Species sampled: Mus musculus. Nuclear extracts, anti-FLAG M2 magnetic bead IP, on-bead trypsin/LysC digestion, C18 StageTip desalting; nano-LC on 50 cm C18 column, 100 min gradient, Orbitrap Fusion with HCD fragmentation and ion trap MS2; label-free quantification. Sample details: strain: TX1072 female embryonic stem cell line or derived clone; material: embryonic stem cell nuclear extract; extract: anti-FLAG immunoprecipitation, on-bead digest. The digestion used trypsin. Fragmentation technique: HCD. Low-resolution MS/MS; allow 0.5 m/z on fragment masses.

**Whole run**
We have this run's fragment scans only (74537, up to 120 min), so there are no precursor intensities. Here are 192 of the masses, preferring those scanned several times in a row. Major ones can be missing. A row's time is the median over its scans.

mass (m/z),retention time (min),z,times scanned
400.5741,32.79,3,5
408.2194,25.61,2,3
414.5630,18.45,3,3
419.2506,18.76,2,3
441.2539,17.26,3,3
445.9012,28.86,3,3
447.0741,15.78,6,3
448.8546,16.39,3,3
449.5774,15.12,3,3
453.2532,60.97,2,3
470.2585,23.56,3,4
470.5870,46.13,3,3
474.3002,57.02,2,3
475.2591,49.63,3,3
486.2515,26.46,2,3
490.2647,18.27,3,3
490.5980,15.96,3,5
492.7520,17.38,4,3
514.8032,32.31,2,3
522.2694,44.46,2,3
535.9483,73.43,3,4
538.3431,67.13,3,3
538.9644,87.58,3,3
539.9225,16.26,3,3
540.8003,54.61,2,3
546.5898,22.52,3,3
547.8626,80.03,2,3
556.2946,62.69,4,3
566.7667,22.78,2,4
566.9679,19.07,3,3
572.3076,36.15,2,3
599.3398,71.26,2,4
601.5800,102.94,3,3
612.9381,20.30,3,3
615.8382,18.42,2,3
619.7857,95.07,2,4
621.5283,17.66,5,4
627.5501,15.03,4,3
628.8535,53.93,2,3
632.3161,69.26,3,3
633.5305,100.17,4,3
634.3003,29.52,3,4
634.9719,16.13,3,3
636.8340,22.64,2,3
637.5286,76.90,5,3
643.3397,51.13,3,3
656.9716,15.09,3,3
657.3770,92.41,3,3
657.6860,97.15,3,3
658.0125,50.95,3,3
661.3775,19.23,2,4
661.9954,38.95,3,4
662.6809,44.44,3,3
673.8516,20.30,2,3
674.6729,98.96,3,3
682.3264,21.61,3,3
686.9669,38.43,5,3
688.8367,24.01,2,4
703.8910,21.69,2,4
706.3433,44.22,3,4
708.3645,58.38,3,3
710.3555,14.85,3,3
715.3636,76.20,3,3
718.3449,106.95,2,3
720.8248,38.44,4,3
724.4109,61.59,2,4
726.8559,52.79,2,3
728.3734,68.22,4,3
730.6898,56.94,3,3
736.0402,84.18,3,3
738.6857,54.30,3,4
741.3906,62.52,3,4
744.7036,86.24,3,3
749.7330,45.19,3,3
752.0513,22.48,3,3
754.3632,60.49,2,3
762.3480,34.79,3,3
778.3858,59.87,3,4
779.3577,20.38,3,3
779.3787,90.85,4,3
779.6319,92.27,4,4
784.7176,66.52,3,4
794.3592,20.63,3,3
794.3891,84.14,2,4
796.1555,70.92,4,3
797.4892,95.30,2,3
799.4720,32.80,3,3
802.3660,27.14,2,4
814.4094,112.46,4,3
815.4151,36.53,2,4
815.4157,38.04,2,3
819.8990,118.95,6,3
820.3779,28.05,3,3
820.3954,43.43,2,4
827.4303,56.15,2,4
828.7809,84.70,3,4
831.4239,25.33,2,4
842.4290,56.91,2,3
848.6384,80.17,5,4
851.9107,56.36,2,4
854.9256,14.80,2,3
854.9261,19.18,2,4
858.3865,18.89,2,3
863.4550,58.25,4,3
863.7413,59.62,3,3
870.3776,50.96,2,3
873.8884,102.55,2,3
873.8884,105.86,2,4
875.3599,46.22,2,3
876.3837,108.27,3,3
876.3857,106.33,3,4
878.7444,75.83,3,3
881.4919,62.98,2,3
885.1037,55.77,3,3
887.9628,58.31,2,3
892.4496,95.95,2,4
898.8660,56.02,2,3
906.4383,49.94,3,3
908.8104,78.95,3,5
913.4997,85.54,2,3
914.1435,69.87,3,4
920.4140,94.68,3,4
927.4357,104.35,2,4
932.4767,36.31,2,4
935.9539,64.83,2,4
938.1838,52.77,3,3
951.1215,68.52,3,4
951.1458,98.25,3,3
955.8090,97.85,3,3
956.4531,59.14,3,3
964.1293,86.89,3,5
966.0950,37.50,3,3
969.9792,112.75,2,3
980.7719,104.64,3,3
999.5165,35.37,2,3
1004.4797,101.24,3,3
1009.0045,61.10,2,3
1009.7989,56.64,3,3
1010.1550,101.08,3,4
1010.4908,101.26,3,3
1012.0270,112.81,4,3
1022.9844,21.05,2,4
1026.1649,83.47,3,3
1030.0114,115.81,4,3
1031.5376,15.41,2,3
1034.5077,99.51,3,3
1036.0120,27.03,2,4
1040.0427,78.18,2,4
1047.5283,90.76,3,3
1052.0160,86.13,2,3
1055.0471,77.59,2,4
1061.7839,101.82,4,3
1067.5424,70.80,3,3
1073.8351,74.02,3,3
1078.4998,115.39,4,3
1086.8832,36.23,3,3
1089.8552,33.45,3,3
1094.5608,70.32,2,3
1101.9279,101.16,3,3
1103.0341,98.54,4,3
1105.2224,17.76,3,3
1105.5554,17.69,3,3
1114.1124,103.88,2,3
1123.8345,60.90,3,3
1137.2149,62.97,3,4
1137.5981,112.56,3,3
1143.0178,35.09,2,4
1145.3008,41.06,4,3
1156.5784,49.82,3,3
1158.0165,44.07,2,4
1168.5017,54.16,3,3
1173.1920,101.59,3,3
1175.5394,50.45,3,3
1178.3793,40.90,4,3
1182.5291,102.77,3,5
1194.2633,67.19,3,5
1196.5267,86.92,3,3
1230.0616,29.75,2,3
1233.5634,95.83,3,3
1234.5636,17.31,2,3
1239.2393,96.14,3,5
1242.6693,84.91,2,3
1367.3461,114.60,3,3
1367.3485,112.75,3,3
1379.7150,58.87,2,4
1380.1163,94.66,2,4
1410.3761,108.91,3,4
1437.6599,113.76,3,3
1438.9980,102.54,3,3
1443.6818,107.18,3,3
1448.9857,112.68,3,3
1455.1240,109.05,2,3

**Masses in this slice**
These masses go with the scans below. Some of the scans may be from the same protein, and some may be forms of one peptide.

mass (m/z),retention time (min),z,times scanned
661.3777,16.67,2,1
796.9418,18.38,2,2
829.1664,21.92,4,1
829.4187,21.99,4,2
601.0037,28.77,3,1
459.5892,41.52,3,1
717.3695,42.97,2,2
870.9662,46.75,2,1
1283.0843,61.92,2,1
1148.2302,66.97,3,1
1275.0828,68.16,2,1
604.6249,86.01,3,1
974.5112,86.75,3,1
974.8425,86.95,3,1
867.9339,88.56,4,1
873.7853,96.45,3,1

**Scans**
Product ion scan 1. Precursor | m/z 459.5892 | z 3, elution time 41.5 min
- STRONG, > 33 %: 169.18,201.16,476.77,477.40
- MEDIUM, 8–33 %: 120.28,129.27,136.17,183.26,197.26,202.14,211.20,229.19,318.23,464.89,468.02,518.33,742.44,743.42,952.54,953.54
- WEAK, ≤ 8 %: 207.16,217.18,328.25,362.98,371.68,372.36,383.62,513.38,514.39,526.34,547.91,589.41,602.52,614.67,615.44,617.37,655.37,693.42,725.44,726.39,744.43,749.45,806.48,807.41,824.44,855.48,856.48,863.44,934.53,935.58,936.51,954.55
Assignments: 318.23 [y3] | 518.33 [y5] | 655.37 [y6] | 328.25 [y6^2+] | 742.44 [y7] | 371.68 [y7^2+] | 855.48 [y8] | 952.54 [y9] | 476.77 [y9^2+] | 526.34 [y10^2+] | 229.19 [b2] | 725.44 [y7-NH3] | 934.53 [y9-H2O] | 935.58 [y9-NH3] | 468.02 [y9-H2O^2+] | 211.20 [b2-H2O] | 617.37 [b6-H2O] | 464.89 [b9-H2O^2+] | 201.16 [a2] | 743.42 [y7 iso1] | 856.48 [y8 iso1] | 936.51 [y9-NH3 iso1] | 953.54 [y9 iso1]
Proposed peptide: DIPVPLSHSINGK
Reliability: almost certain

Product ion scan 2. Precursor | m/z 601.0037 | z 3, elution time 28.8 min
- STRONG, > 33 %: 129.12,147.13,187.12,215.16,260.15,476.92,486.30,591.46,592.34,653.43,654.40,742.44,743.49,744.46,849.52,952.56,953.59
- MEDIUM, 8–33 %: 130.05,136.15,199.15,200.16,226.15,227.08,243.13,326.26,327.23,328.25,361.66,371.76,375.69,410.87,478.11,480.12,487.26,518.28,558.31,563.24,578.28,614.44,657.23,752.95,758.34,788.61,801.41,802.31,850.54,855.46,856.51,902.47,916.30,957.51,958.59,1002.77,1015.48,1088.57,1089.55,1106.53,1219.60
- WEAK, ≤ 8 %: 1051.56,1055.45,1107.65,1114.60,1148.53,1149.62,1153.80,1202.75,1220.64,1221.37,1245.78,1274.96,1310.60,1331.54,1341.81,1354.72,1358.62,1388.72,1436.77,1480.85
Compared with scan 1, this peptide measures about 424.24 Da heavier. Recurring here: that scan's y5, y6^2+, y7, y7^2+, y8, y9 and y9^2+. Moved by the same mass: scan 1's b2 to 653.43 (b7 here).
Assignments: 147.13 [y1] | 518.28 [y5] | 260.15 [y5^2+] | 328.25 [y6^2+] | 742.44 [y7] | 371.76 [y7^2+] | 855.46 [y8] | 952.56 [y9] | 476.92 [y9^2+] | 1051.56 [y10] | 1148.53 [y11] | 752.95 [y14^2+] | 801.41 [y15^2+] | 558.31 [y16^3+] | 129.12 [b2] | 653.43 [b7] | 375.69 [b8^2+] | 849.52 [b9] | 187.12 [y2-NH3] | 654.40 [b7 iso1] | 850.54 [b9 iso1] | 953.59 [y9 iso1] | 1149.62 [y11 iso1]
Proposed peptide: GAAPKDIPVPLSHSINGK
Reliability: almost certain

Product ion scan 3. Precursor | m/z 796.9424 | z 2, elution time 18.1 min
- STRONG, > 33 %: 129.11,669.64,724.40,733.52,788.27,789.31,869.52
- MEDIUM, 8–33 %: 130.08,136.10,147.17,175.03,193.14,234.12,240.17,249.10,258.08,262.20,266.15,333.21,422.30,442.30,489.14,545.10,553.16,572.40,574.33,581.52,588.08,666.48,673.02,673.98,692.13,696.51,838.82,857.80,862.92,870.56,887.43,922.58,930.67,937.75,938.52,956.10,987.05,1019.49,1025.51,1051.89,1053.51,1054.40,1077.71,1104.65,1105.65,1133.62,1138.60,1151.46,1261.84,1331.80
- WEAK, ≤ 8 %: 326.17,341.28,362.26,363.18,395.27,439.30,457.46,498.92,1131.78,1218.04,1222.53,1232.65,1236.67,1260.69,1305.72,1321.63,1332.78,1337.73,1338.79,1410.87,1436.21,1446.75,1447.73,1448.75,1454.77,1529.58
Assignments: 147.17 [y1] | 262.20 [y2] | 333.21 [y3] | 869.52 [y9] | 1321.63 [y13] | 724.40 [b6] | 1104.65 [b10] | 581.52 [b11^2+] | 1260.69 [b12] | 1331.80 [b13] | 666.48 [b13^2+] | 1446.75 [b14] | 129.11 [y1-H2O] | 696.51 [a6] | 1133.62 [a11] | 1232.65 [a12] | 788.27 [prec-H2O^2+] | 870.56 [y9 iso1] | 1105.65 [b10 iso1] | 1332.78 [b13 iso1] | 1447.73 [b14 iso1]
Proposed peptide: DRKNPLPPSVGVADK
Reliability: almost certain

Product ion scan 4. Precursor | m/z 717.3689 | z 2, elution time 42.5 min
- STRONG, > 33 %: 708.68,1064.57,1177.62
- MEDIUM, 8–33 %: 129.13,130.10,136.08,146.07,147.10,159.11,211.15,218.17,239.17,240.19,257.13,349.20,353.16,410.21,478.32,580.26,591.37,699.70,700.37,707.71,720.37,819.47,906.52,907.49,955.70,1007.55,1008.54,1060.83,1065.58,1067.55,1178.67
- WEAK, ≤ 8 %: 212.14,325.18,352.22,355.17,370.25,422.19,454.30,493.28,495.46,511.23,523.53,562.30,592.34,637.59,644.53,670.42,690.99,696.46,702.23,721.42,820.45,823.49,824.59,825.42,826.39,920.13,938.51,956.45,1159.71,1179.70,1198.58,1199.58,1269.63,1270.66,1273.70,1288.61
Assignments: 218.17 [y2] | 349.20 [y3] | 478.32 [y4] | 591.37 [y5] | 720.37 [y6] | 819.47 [y7] | 906.52 [y8] | 1007.55 [y9] | 1064.57 [y10] | 1177.62 [y11] | 257.13 [b2] | 370.25 [b3] | 956.45 [b9] | 129.13 [y1-H2O] | 1159.71 [y11-H2O] | 1288.61 [y12-NH3] | 239.17 [b2-H2O] | 240.19 [b2-NH3] | 352.22 [b3-H2O] | 353.16 [b3-NH3] | 410.21 [b4-NH3] | 511.23 [b5-NH3] | 696.46 [b7-H2O] | 825.42 [b8-H2O] | 938.51 [b9-H2O] | 1067.55 [b10-H2O] | 1198.58 [b11-H2O] | 1269.63 [b12-H2O] | 708.68 [prec-H2O^2+] | 592.34 [y5 iso1] | 721.42 [y6 iso1] | 820.45 [y7 iso1] | 907.49 [y8 iso1] | 1065.58 [y10 iso1] | 1178.67 [y11 iso1]
Proposed peptide: QQLGTSVELEMAK
Reliability: almost certain

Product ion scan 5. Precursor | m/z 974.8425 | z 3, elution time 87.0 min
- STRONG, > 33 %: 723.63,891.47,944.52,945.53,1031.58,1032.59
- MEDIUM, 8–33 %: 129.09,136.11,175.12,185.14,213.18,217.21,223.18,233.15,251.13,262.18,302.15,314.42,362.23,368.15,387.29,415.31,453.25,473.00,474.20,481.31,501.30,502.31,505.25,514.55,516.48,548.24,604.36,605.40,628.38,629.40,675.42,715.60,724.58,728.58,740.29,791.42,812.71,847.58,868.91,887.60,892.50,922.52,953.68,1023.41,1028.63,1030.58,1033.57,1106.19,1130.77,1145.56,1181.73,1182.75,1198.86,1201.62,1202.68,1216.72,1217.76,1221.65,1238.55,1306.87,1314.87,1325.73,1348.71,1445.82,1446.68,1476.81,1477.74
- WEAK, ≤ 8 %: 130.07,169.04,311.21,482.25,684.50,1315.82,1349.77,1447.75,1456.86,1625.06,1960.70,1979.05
Assignments: 175.12 [y1] | 262.18 [y2] | 505.25 [y4] | 604.36 [y5] | 847.58 [y8] | 944.52 [y9] | 473.00 [y9^2+] | 1031.58 [y10] | 516.48 [y10^2+] | 1201.62 [y12] | 1348.71 [y13] | 1445.82 [y14] | 723.63 [y14^2+] | 368.15 [b5] | 481.31 [b6] | 1028.63 [b11] | 1216.72 [b13] | 1476.81 [b15] | 136.11 [imm(Y)] | 482.25 [b6 iso1] | 945.53 [y9 iso1] | 1032.59 [y10 iso1] | 1202.68 [y12 iso1] | 1349.77 [y13 iso1] | 1446.68 [y14 iso1] | 1477.74 [b15 iso1]
Proposed peptide: AAGPAIPSHLLSTPYPFGLSPGSVVQDSR picked at isotope +1
Reliability: more likely than not

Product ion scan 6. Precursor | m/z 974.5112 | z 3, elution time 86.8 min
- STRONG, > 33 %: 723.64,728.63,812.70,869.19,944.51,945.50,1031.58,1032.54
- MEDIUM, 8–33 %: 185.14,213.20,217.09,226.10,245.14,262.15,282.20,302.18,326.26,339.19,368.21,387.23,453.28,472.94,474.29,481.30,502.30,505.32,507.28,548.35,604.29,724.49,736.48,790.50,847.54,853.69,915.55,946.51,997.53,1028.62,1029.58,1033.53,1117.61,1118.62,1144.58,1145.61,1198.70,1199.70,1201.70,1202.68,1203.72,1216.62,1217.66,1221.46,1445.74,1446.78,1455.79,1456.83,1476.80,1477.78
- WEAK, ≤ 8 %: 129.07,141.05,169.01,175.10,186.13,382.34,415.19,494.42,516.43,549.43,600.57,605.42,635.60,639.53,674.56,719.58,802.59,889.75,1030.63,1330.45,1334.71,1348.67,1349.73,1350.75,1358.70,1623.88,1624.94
Assignments: 175.10 [y1] | 262.15 [y2] | 505.32 [y4] | 604.29 [y5] | 790.50 [y7] | 847.54 [y8] | 944.51 [y9] | 472.94 [y9^2+] | 1031.58 [y10] | 516.43 [y10^2+] | 1144.58 [y11] | 1201.70 [y12] | 1348.67 [y13] | 1445.74 [y14] | 723.64 [y14^2+] | 853.69 [y16^2+] | 1221.46 [y23^2+] | 368.21 [b5] | 481.30 [b6] | 802.59 [b9] | 915.55 [b10] | 1028.62 [b11] | 1216.62 [b13] | 1476.80 [b15] | 889.75 [b18^2+] | 245.14 [y2-NH3] | 1198.70 [b13-H2O] | 453.28 [a6] | 945.50 [y9 iso1] | 1032.54 [y10 iso1] | 1199.70 [b13-H2O iso1] | 1202.68 [y12 iso1] | 1217.66 [b13 iso1] | 1477.78 [b15 iso1]
Proposed peptide: AAGPAIPSHLLSTPYPFGLSPGSVVQDSR
Reliability: almost certain

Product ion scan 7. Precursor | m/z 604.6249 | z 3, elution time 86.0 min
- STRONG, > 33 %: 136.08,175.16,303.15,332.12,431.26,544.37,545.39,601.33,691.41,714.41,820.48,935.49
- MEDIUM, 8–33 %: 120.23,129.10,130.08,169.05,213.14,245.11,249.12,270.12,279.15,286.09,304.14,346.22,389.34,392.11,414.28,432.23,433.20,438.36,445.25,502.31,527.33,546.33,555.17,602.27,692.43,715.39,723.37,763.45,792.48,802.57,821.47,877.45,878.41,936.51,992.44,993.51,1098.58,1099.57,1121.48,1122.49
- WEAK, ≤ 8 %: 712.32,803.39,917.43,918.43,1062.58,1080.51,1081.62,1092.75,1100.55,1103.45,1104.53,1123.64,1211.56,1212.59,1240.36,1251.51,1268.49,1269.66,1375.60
Assignments: 175.16 [y1] | 303.15 [y2] | 431.26 [y3] | 544.37 [y4] | 691.41 [y5] | 346.22 [y5^2+] | 820.48 [y6] | 935.49 [y7] | 1098.58 [y8] | 1211.56 [y9] | 723.37 [y11^2+] | 270.12 [b3] | 438.36 [b5] | 601.33 [b6] | 714.41 [b7] | 877.45 [b8] | 992.44 [b9] | 1121.48 [b10] | 1268.49 [b11] | 414.28 [y3-NH3] | 527.33 [y4-NH3] | 917.43 [y7-H2O] | 918.43 [y7-NH3] | 1080.51 [y8-H2O] | 1081.62 [y8-NH3] | 1103.45 [b10-H2O] | 120.23 [imm(F)] | 136.08 [imm(Y)] | 432.23 [y3 iso1] | 545.39 [y4 iso1] | 602.27 [b6 iso1] | 692.43 [y5 iso1] | 715.39 [b7 iso1] | 821.47 [y6 iso1] | 878.41 [b8 iso1] | 936.51 [y7 iso1] | 993.51 [b9 iso1] | 1099.57 [y8 iso1] | 1104.53 [b10-H2O iso1] | 1122.49 [b10 iso1] | 1212.59 [y9 iso1]
Proposed peptide: GPDPAYIYDEFLQQR
Reliability: almost certain

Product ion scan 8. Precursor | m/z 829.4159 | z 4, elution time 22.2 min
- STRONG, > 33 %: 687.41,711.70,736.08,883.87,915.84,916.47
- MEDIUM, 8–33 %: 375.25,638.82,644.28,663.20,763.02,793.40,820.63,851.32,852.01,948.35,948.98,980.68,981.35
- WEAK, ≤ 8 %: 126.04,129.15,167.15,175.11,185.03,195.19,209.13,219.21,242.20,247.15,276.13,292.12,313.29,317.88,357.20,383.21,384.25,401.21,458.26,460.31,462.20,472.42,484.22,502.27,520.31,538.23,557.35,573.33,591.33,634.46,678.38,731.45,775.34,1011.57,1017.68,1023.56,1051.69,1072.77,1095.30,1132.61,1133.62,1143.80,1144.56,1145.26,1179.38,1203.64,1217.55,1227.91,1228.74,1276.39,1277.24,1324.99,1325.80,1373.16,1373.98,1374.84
Assignments: 175.11 [y1] | 634.46 [y5] | 317.88 [y5^2+] | 948.35 [y8] | 644.28 [y18^3+] | 763.02 [y22^3+] | 883.87 [y26^3+] | 1373.98 [y27^2+] | 916.47 [y27^3+] | 247.15 [b2] | 375.25 [b3] | 472.42 [b4] | 520.31 [y4-NH3] | 357.20 [b3-H2O] | 1203.64 [b25-H2O^2+] | 219.21 [a2] | 851.32 [y15^2+ or y25^3+]
Proposed peptide: VFQPPPPPPAPSGDGATEKERGPGGQ(+0.98)QPPQHR
Reliability: less likely
Other possibilities: VFQPPPPPPAPSGDGATEKERGPGGQQ(+0.98)PPQHR [less likely]; VFQPPPPPPAPSGDGATEKERGPGGQQPPQHR picked at isotope +1 [less likely]; VFQPPPPPPAPSGDGATEKERGPGGQQPPQ(+0.98)HR [less likely]

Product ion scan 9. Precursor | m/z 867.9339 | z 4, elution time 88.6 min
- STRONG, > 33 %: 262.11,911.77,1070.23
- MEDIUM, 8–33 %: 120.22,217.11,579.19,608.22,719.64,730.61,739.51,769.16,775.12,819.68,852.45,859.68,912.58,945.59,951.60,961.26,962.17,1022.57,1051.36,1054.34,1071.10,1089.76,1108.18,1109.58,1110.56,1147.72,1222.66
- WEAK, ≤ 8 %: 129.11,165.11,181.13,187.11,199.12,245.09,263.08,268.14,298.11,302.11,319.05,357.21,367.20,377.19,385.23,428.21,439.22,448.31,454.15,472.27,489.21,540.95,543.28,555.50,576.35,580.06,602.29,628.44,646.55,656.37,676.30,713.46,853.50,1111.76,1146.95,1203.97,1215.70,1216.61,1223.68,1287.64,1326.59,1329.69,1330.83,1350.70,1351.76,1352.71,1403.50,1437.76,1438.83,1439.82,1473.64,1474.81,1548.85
Assignments: 377.19 [y3] | 448.31 [y4] | 576.35 [y5] | 852.45 [y7] | 951.60 [y8] | 1022.57 [y9] | 1109.58 [y10] | 555.50 [y10^2+] | 1222.66 [y11] | 1350.70 [y12] | 1437.76 [y13] | 719.64 [y13^2+] | 769.16 [y14^2+] | 819.68 [y15^2+] | 579.19 [y16^3+] | 911.77 [y17^2+] | 961.26 [y18^2+] | 1054.34 [y20^2+] | 1089.76 [y21^2+] | 945.59 [y27^3+] | 1108.18 [y32^3+] | 739.51 [b14^2+] | 1548.85 [b15] | 775.12 [b15^2+] | 302.11 [b3-NH3] | 489.21 [b5-H2O] | 262.11 [b2 or y2] | 608.22 [y17^3+ or a6] | 1070.23 [y31^3+ or b31^3+] | 853.50 [y7 iso1] | 1110.56 [y10 iso1] | 1223.68 [y11 iso1] | 1351.76 [y12 iso1] | 1438.83 [y13 iso1]
Proposed peptide: FNGSTEALDKLDADAVSPTVSQLSAVFEKADSR
Reliability: almost certain

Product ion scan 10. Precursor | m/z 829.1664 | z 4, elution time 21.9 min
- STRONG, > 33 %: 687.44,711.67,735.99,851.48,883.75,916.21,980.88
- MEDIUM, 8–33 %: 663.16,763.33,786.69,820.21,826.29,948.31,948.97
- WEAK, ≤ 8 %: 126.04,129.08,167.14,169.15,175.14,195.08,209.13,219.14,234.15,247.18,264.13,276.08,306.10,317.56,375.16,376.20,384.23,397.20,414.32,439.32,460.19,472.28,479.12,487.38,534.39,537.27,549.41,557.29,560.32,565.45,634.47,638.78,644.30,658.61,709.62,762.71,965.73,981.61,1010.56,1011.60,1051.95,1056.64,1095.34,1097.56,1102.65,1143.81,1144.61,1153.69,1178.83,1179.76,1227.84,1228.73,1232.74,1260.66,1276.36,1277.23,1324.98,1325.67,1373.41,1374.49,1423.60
Assignments: 175.14 [y1] | 634.47 [y5] | 317.56 [y5^2+] | 965.73 [y18^2+] | 1095.34 [y21^2+] | 1143.81 [y22^2+] | 1227.84 [y24^2+] | 883.75 [y26^3+] | 1373.41 [y27^2+] | 916.21 [y27^3+] | 948.31 [y28^3+] | 980.88 [y29^3+] | 247.18 [b2] | 375.16 [b3] | 763.33 [b7] | 1011.60 [b10-NH3] | 219.14 [a2] | 1097.56 [a11] | 786.69 [y23^3+ or y14^2+] | 376.20 [b3 iso1]
Proposed peptide: VFQPPPPPPAPSGDGATEKERGPGGQQPPQHR
Reliability: almost certain

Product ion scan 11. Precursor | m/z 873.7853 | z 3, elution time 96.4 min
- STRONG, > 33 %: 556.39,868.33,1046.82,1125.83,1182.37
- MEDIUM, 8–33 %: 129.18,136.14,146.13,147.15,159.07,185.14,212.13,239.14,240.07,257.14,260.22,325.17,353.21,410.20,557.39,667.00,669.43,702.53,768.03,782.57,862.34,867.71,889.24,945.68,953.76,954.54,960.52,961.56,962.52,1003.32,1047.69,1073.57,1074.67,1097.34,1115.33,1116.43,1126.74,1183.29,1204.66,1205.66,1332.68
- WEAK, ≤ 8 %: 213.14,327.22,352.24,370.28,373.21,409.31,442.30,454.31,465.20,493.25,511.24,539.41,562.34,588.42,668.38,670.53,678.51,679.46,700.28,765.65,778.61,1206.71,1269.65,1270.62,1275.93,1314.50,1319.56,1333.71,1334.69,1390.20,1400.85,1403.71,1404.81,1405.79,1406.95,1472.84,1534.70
Compared with scan 4, this peptide measures about 1185.61 Da heavier. Recurring here: scan 4's b2 and b3. Shifted by that mass: scan 4's y2 to 1403.71 (y12 here), y3 to 1534.70 (y13 here).
Assignments: 147.15 [y1] | 260.22 [y2] | 373.21 [y3] | 588.42 [y5] | 960.52 [y8] | 1073.57 [y9] | 1204.66 [y10] | 1332.68 [y11] | 667.00 [y11^2+] | 1403.71 [y12] | 1534.70 [y13] | 768.03 [y13^2+] | 889.24 [y15^2+] | 953.76 [y16^2+] | 1003.32 [y17^2+] | 1046.82 [y18^2+] | 1097.34 [y19^2+] | 1125.83 [y20^2+] | 1182.37 [y21^2+] | 257.14 [b2] | 370.28 [b3] | 239.14 [b2-H2O] | 240.07 [b2-NH3] | 352.24 [b3-H2O] | 353.21 [b3-NH3] | 409.31 [b4-H2O] | 410.20 [b4-NH3] | 511.24 [b5-NH3] | 1269.65 [b12-H2O] | 1270.62 [b12-NH3] | 129.18 [y1-H2O or b2^2+] | 702.53 [y6 or y12^2+] | 1074.67 [y9 iso1] | 1205.66 [y10 iso1] | 1333.71 [y11 iso1] | 1404.81 [y12 iso1]
Proposed peptide: QQLGTSVELEMAKMLEENTNILK
Reliability: almost certain

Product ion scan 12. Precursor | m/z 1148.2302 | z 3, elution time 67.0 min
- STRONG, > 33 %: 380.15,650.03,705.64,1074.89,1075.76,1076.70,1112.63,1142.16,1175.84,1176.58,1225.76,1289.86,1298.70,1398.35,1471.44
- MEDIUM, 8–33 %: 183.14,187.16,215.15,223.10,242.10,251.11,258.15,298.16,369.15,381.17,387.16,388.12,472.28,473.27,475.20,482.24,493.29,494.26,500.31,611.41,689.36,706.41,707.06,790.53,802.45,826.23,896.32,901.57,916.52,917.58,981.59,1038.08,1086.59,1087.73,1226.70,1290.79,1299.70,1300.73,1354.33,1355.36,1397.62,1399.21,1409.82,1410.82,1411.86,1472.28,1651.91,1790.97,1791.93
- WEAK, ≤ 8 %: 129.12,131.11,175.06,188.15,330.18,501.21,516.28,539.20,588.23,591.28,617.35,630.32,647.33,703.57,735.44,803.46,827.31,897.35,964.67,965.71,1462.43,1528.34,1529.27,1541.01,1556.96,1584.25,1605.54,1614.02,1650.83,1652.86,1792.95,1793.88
Assignments: 175.06 [y1] | 387.16 [y3] | 516.28 [y4] | 647.33 [y5] | 1087.73 [y9] | 1298.70 [y23^2+] | 215.15 [b2] | 1398.35 [b25^2+] | 1528.34 [b27^2+] | 369.15 [y3-H2O] | 630.32 [y5-NH3] | 500.31 [b4-H2O] | 187.16 [a2] | 689.36 [b12^2+ or y18^3+] | 1289.86 [y11 or y23-H2O^2+] | 1142.16 [prec-H2O^3+]
Proposed peptide: LTRM(+15.99)LTNAMEVTGLDGNYRTTCHTVMEVLR picked at isotope +1
Reliability: about even
Other possibilities: LTRMLTNAM(+15.99)EVTGLDGNYRTTCHTVMEVLR picked at isotope +1 [less likely]
Positional isomers that this scan does not fully resolve.

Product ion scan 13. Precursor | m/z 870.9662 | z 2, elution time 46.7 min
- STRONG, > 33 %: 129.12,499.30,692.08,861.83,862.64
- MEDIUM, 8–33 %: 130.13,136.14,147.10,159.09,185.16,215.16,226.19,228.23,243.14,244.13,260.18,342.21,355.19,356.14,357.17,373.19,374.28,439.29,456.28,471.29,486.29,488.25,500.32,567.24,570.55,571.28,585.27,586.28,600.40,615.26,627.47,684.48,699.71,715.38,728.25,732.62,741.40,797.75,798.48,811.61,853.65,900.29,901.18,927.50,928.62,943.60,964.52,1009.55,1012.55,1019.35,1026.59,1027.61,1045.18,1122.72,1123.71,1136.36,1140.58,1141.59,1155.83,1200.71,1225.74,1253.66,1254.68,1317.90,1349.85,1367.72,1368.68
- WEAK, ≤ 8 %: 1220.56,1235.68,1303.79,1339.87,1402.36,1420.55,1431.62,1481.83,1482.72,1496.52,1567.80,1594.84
Assignments: 147.10 [y1] | 260.18 [y2] | 374.28 [y3] | 488.25 [y4] | 715.38 [y6] | 943.60 [y8] | 1155.83 [y10] | 692.08 [y12^2+] | 244.13 [b2] | 586.28 [b5] | 798.48 [b7] | 927.50 [b8] | 1026.59 [b9] | 1140.58 [b10] | 1253.66 [b11] | 627.47 [b11^2+] | 1367.72 [b12] | 684.48 [b12^2+] | 1481.83 [b13] | 129.12 [y1-H2O] | 243.14 [y2-NH3] | 471.29 [y4-NH3] | 226.19 [b2-H2O] | 1009.55 [b9-NH3] | 1235.68 [b11-H2O] | 861.83 [prec-H2O^2+] | 928.62 [b8 iso1] | 1027.61 [b9 iso1] | 1141.59 [b10 iso1] | 1254.68 [b11 iso1] | 1368.68 [b12 iso1] | 1482.72 [b13 iso1]
Proposed peptide: ENDARLVEVNLNNIK
Reliability: almost certain

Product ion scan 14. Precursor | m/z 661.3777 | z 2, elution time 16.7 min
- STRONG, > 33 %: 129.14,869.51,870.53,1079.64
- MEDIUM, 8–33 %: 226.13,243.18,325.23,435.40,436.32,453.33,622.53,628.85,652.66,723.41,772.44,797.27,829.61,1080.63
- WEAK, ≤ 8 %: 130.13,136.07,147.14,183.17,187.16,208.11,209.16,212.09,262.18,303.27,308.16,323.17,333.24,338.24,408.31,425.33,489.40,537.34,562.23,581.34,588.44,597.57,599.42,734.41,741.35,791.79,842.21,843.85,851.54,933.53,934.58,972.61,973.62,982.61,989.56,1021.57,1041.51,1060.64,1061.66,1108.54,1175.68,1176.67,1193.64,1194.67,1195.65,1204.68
Relative to scan 3, this peptide measures about 271.13 Da lighter. The peaks in common include that scan's y1, y2, y3 and y9. Moved by the same mass: scan 3's b6 to 453.33 (b4 here), b12 to 989.56 (b10 here), b13 to 1060.64 (b11 here).
Assignments: 147.14 [y1] | 262.18 [y2] | 333.24 [y3] | 489.40 [y5] | 338.24 [y7^2+] | 772.44 [y8] | 869.51 [y9] | 982.61 [y10] | 1079.64 [y11] | 1193.64 [y12] | 243.18 [b2] | 453.33 [b4] | 734.41 [b7] | 989.56 [b10] | 1060.64 [b11] | 129.14 [y1-H2O] | 851.54 [y9-H2O] | 1061.66 [y11-H2O] | 1176.67 [y12-NH3] | 226.13 [b2-NH3] | 323.17 [b3-NH3] | 972.61 [b10-NH3] | 425.33 [a4] | 435.40 [y9^2+ or b4-H2O] | 652.66 [prec-H2O^2+] | 870.53 [y9 iso1] | 1080.63 [y11 iso1] | 1194.67 [y12 iso1]
Proposed peptide: KNPLPPSVGVADK
Reliability: almost certain

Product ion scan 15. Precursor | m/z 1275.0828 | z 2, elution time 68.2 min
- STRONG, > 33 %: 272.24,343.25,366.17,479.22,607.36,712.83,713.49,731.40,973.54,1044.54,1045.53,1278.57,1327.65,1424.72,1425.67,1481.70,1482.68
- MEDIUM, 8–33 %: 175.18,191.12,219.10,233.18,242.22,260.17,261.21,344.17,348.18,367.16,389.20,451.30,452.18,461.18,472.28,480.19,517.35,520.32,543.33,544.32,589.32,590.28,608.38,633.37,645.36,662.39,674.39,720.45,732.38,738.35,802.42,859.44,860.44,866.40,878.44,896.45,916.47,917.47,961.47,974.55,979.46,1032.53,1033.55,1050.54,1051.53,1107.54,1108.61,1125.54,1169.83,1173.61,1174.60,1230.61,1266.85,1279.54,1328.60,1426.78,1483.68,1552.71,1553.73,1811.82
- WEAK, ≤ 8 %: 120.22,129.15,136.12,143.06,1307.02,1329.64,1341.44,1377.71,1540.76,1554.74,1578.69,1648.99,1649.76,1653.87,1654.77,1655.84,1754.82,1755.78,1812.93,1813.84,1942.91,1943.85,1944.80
Assignments: 175.18 [y1] | 272.24 [y2] | 343.25 [y3] | 472.28 [y4] | 543.33 [y5] | 674.39 [y6] | 731.40 [y7] | 802.42 [y8] | 859.44 [y9] | 916.47 [y10] | 973.54 [y11] | 1044.54 [y12] | 1173.61 [y13] | 1230.61 [y14] | 1327.65 [y15] | 1424.72 [y16] | 712.83 [y16^2+] | 1481.70 [y17] | 1552.71 [y18] | 1653.87 [y19] | 1754.82 [y20] | 1811.82 [y21] | 1942.91 [y22] | 219.10 [b2] | 366.17 [b3] | 479.22 [b4] | 607.36 [b5] | 738.35 [b6] | 896.45 [b8] | 1125.54 [b11] | 348.18 [b3-H2O] | 461.18 [b4-H2O] | 589.32 [b5-H2O] | 720.45 [b6-H2O] | 878.44 [b8-H2O] | 979.46 [b9-H2O] | 1050.54 [b10-H2O] | 1107.54 [b11-H2O] | 191.12 [a2] | 451.30 [a4] | 120.22 [imm(F)] | 367.16 [b3 iso1] | 480.19 [b4 iso1] | 544.32 [y5 iso1] | 608.38 [b5 iso1] | 732.38 [y7 iso1] | 917.47 [y10 iso1] | 974.55 [y11 iso1] | 1045.53 [y12 iso1] | 1174.60 [y13 iso1] | 1328.60 [y15 iso1] | 1425.67 [y16 iso1] | 1482.68 [y17 iso1] | 1553.73 [y18 iso1] | 1654.77 [y19 iso1] | 1755.78 [y20 iso1] | 1812.93 [y21 iso1] | 1943.85 [y22 iso1]
Proposed peptide: SMFLQMGTTAGPPGEAGGGAGMAEAPR
Reliability: almost certain

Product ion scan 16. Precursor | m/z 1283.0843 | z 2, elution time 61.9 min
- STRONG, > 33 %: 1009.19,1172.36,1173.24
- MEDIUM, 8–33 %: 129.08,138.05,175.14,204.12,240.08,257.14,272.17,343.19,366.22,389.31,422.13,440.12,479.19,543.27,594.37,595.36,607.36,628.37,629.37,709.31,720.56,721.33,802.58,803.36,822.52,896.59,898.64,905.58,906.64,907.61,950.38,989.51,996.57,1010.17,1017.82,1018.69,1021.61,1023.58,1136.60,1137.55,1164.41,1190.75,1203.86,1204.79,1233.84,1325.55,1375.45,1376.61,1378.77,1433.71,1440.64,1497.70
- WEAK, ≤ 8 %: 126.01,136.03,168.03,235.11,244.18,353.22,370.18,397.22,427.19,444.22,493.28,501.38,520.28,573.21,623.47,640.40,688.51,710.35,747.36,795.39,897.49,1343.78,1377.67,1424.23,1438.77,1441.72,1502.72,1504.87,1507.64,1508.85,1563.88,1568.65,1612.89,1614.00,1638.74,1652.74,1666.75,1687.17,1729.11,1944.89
Against scan 15, this peptide measures about 16.00 Da heavier. Recurring here: that scan's b3, b4, b5, b8, y1, y2, y3 and y5. Shifted by that mass: that scan's y7 to 747.36, y11 to 989.51, y15 to 1343.78, y16 to 1440.64, y17 to 1497.70.
Assignments: 175.14 [y1] | 272.17 [y2] | 343.19 [y3] | 543.27 [y5] | 747.36 [y7] | 989.51 [y11] | 1343.78 [y15] | 1440.64 [y16] | 1497.70 [y17] | 1568.65 [y18] | 366.22 [b3] | 479.19 [b4] | 607.36 [b5] | 795.39 [b7] | 896.59 [b8] | 1376.61 [b14] | 1325.55 [y15-H2O] | 1652.74 [y19-NH3] | 905.58 [y21-H2O^2+] | 1377.67 [b14 iso1] | 1441.72 [y16 iso1]
Proposed peptide: SMFLQMGTTAGPPGEAGGGAGM(+15.99)AEAPR
Reliability: almost certain

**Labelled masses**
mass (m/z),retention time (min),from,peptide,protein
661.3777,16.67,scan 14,KNPLPPSVGVADK,Serbp1
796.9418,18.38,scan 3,DRKNPLPPSVGVADK,Serbp1
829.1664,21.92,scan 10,VFQPPPPPPAPSGDGATEKERGPGGQQPPQHR,Ppp1r9b
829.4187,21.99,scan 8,VFQPPPPPPAPSGDGATEKERGPGGQ(+0.98)QPPQHR (modification uncertain),Ppp1r9b
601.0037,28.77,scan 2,GAAPKDIPVPLSHSINGK,Gse1
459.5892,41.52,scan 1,DIPVPLSHSINGK,Gse1
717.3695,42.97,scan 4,QQLGTSVELEMAK,Tmod3
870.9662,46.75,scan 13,ENDARLVEVNLNNIK,Tmod3
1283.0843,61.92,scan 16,SMFLQMGTTAGPPGEAGGGAGM(+15.99)AEAPR,Ppp1r9b
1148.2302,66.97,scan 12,LTRM(+15.99)LTNAMEVTGLDGNYRTTCHTVMEVLR picked at isotope +1 (only a guess),"Mtor, if the peptide is right"
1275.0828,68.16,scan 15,SMFLQMGTTAGPPGEAGGGAGMAEAPR,Ppp1r9b
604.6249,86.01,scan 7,GPDPAYIYDEFLQQR,Gse1
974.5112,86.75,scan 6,AAGPAIPSHLLSTPYPFGLSPGSVVQDSR,Gse1
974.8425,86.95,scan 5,AAGPAIPSHLLSTPYPFGLSPGSVVQDSR picked at isotope +1 (uncertain),"Gse1, if the peptide is right"
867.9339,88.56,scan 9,FNGSTEALDKLDADAVSPTVSQLSAVFEKADSR,Ppp1r9b
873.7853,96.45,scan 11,QQLGTSVELEMAKMLEENTNILK,Tmod3

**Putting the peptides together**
- Scans 1, 2, 6 and 7: 4 peptides of Genetic suppressor element 1 (Gse1, Q3U3C9). These scans cover residues 167-195, 719-733 and 992-1009 of its 1213 residues. Scan 5 may belong here too.
- Scans 3 and 14: 2 peptides of SERPINE1 mRNA-binding protein 1 (Serbp1, Q9CY58). These scans cover residues 77-91 of its 407 residues.
- Scans 4, 11 and 13: 3 peptides of Tropomodulin-3 (Tmod3, Q9JHJ0). These scans cover residues 195-209 and 295-317 of its 352 residues.
- Scans 8, 9, 10, 15 and 16: 3 peptides of Neurabin-2 (Ppp1r9b, Q6R891). These scans cover residues 59-85, 189-221 and 250-281 of its 817 residues.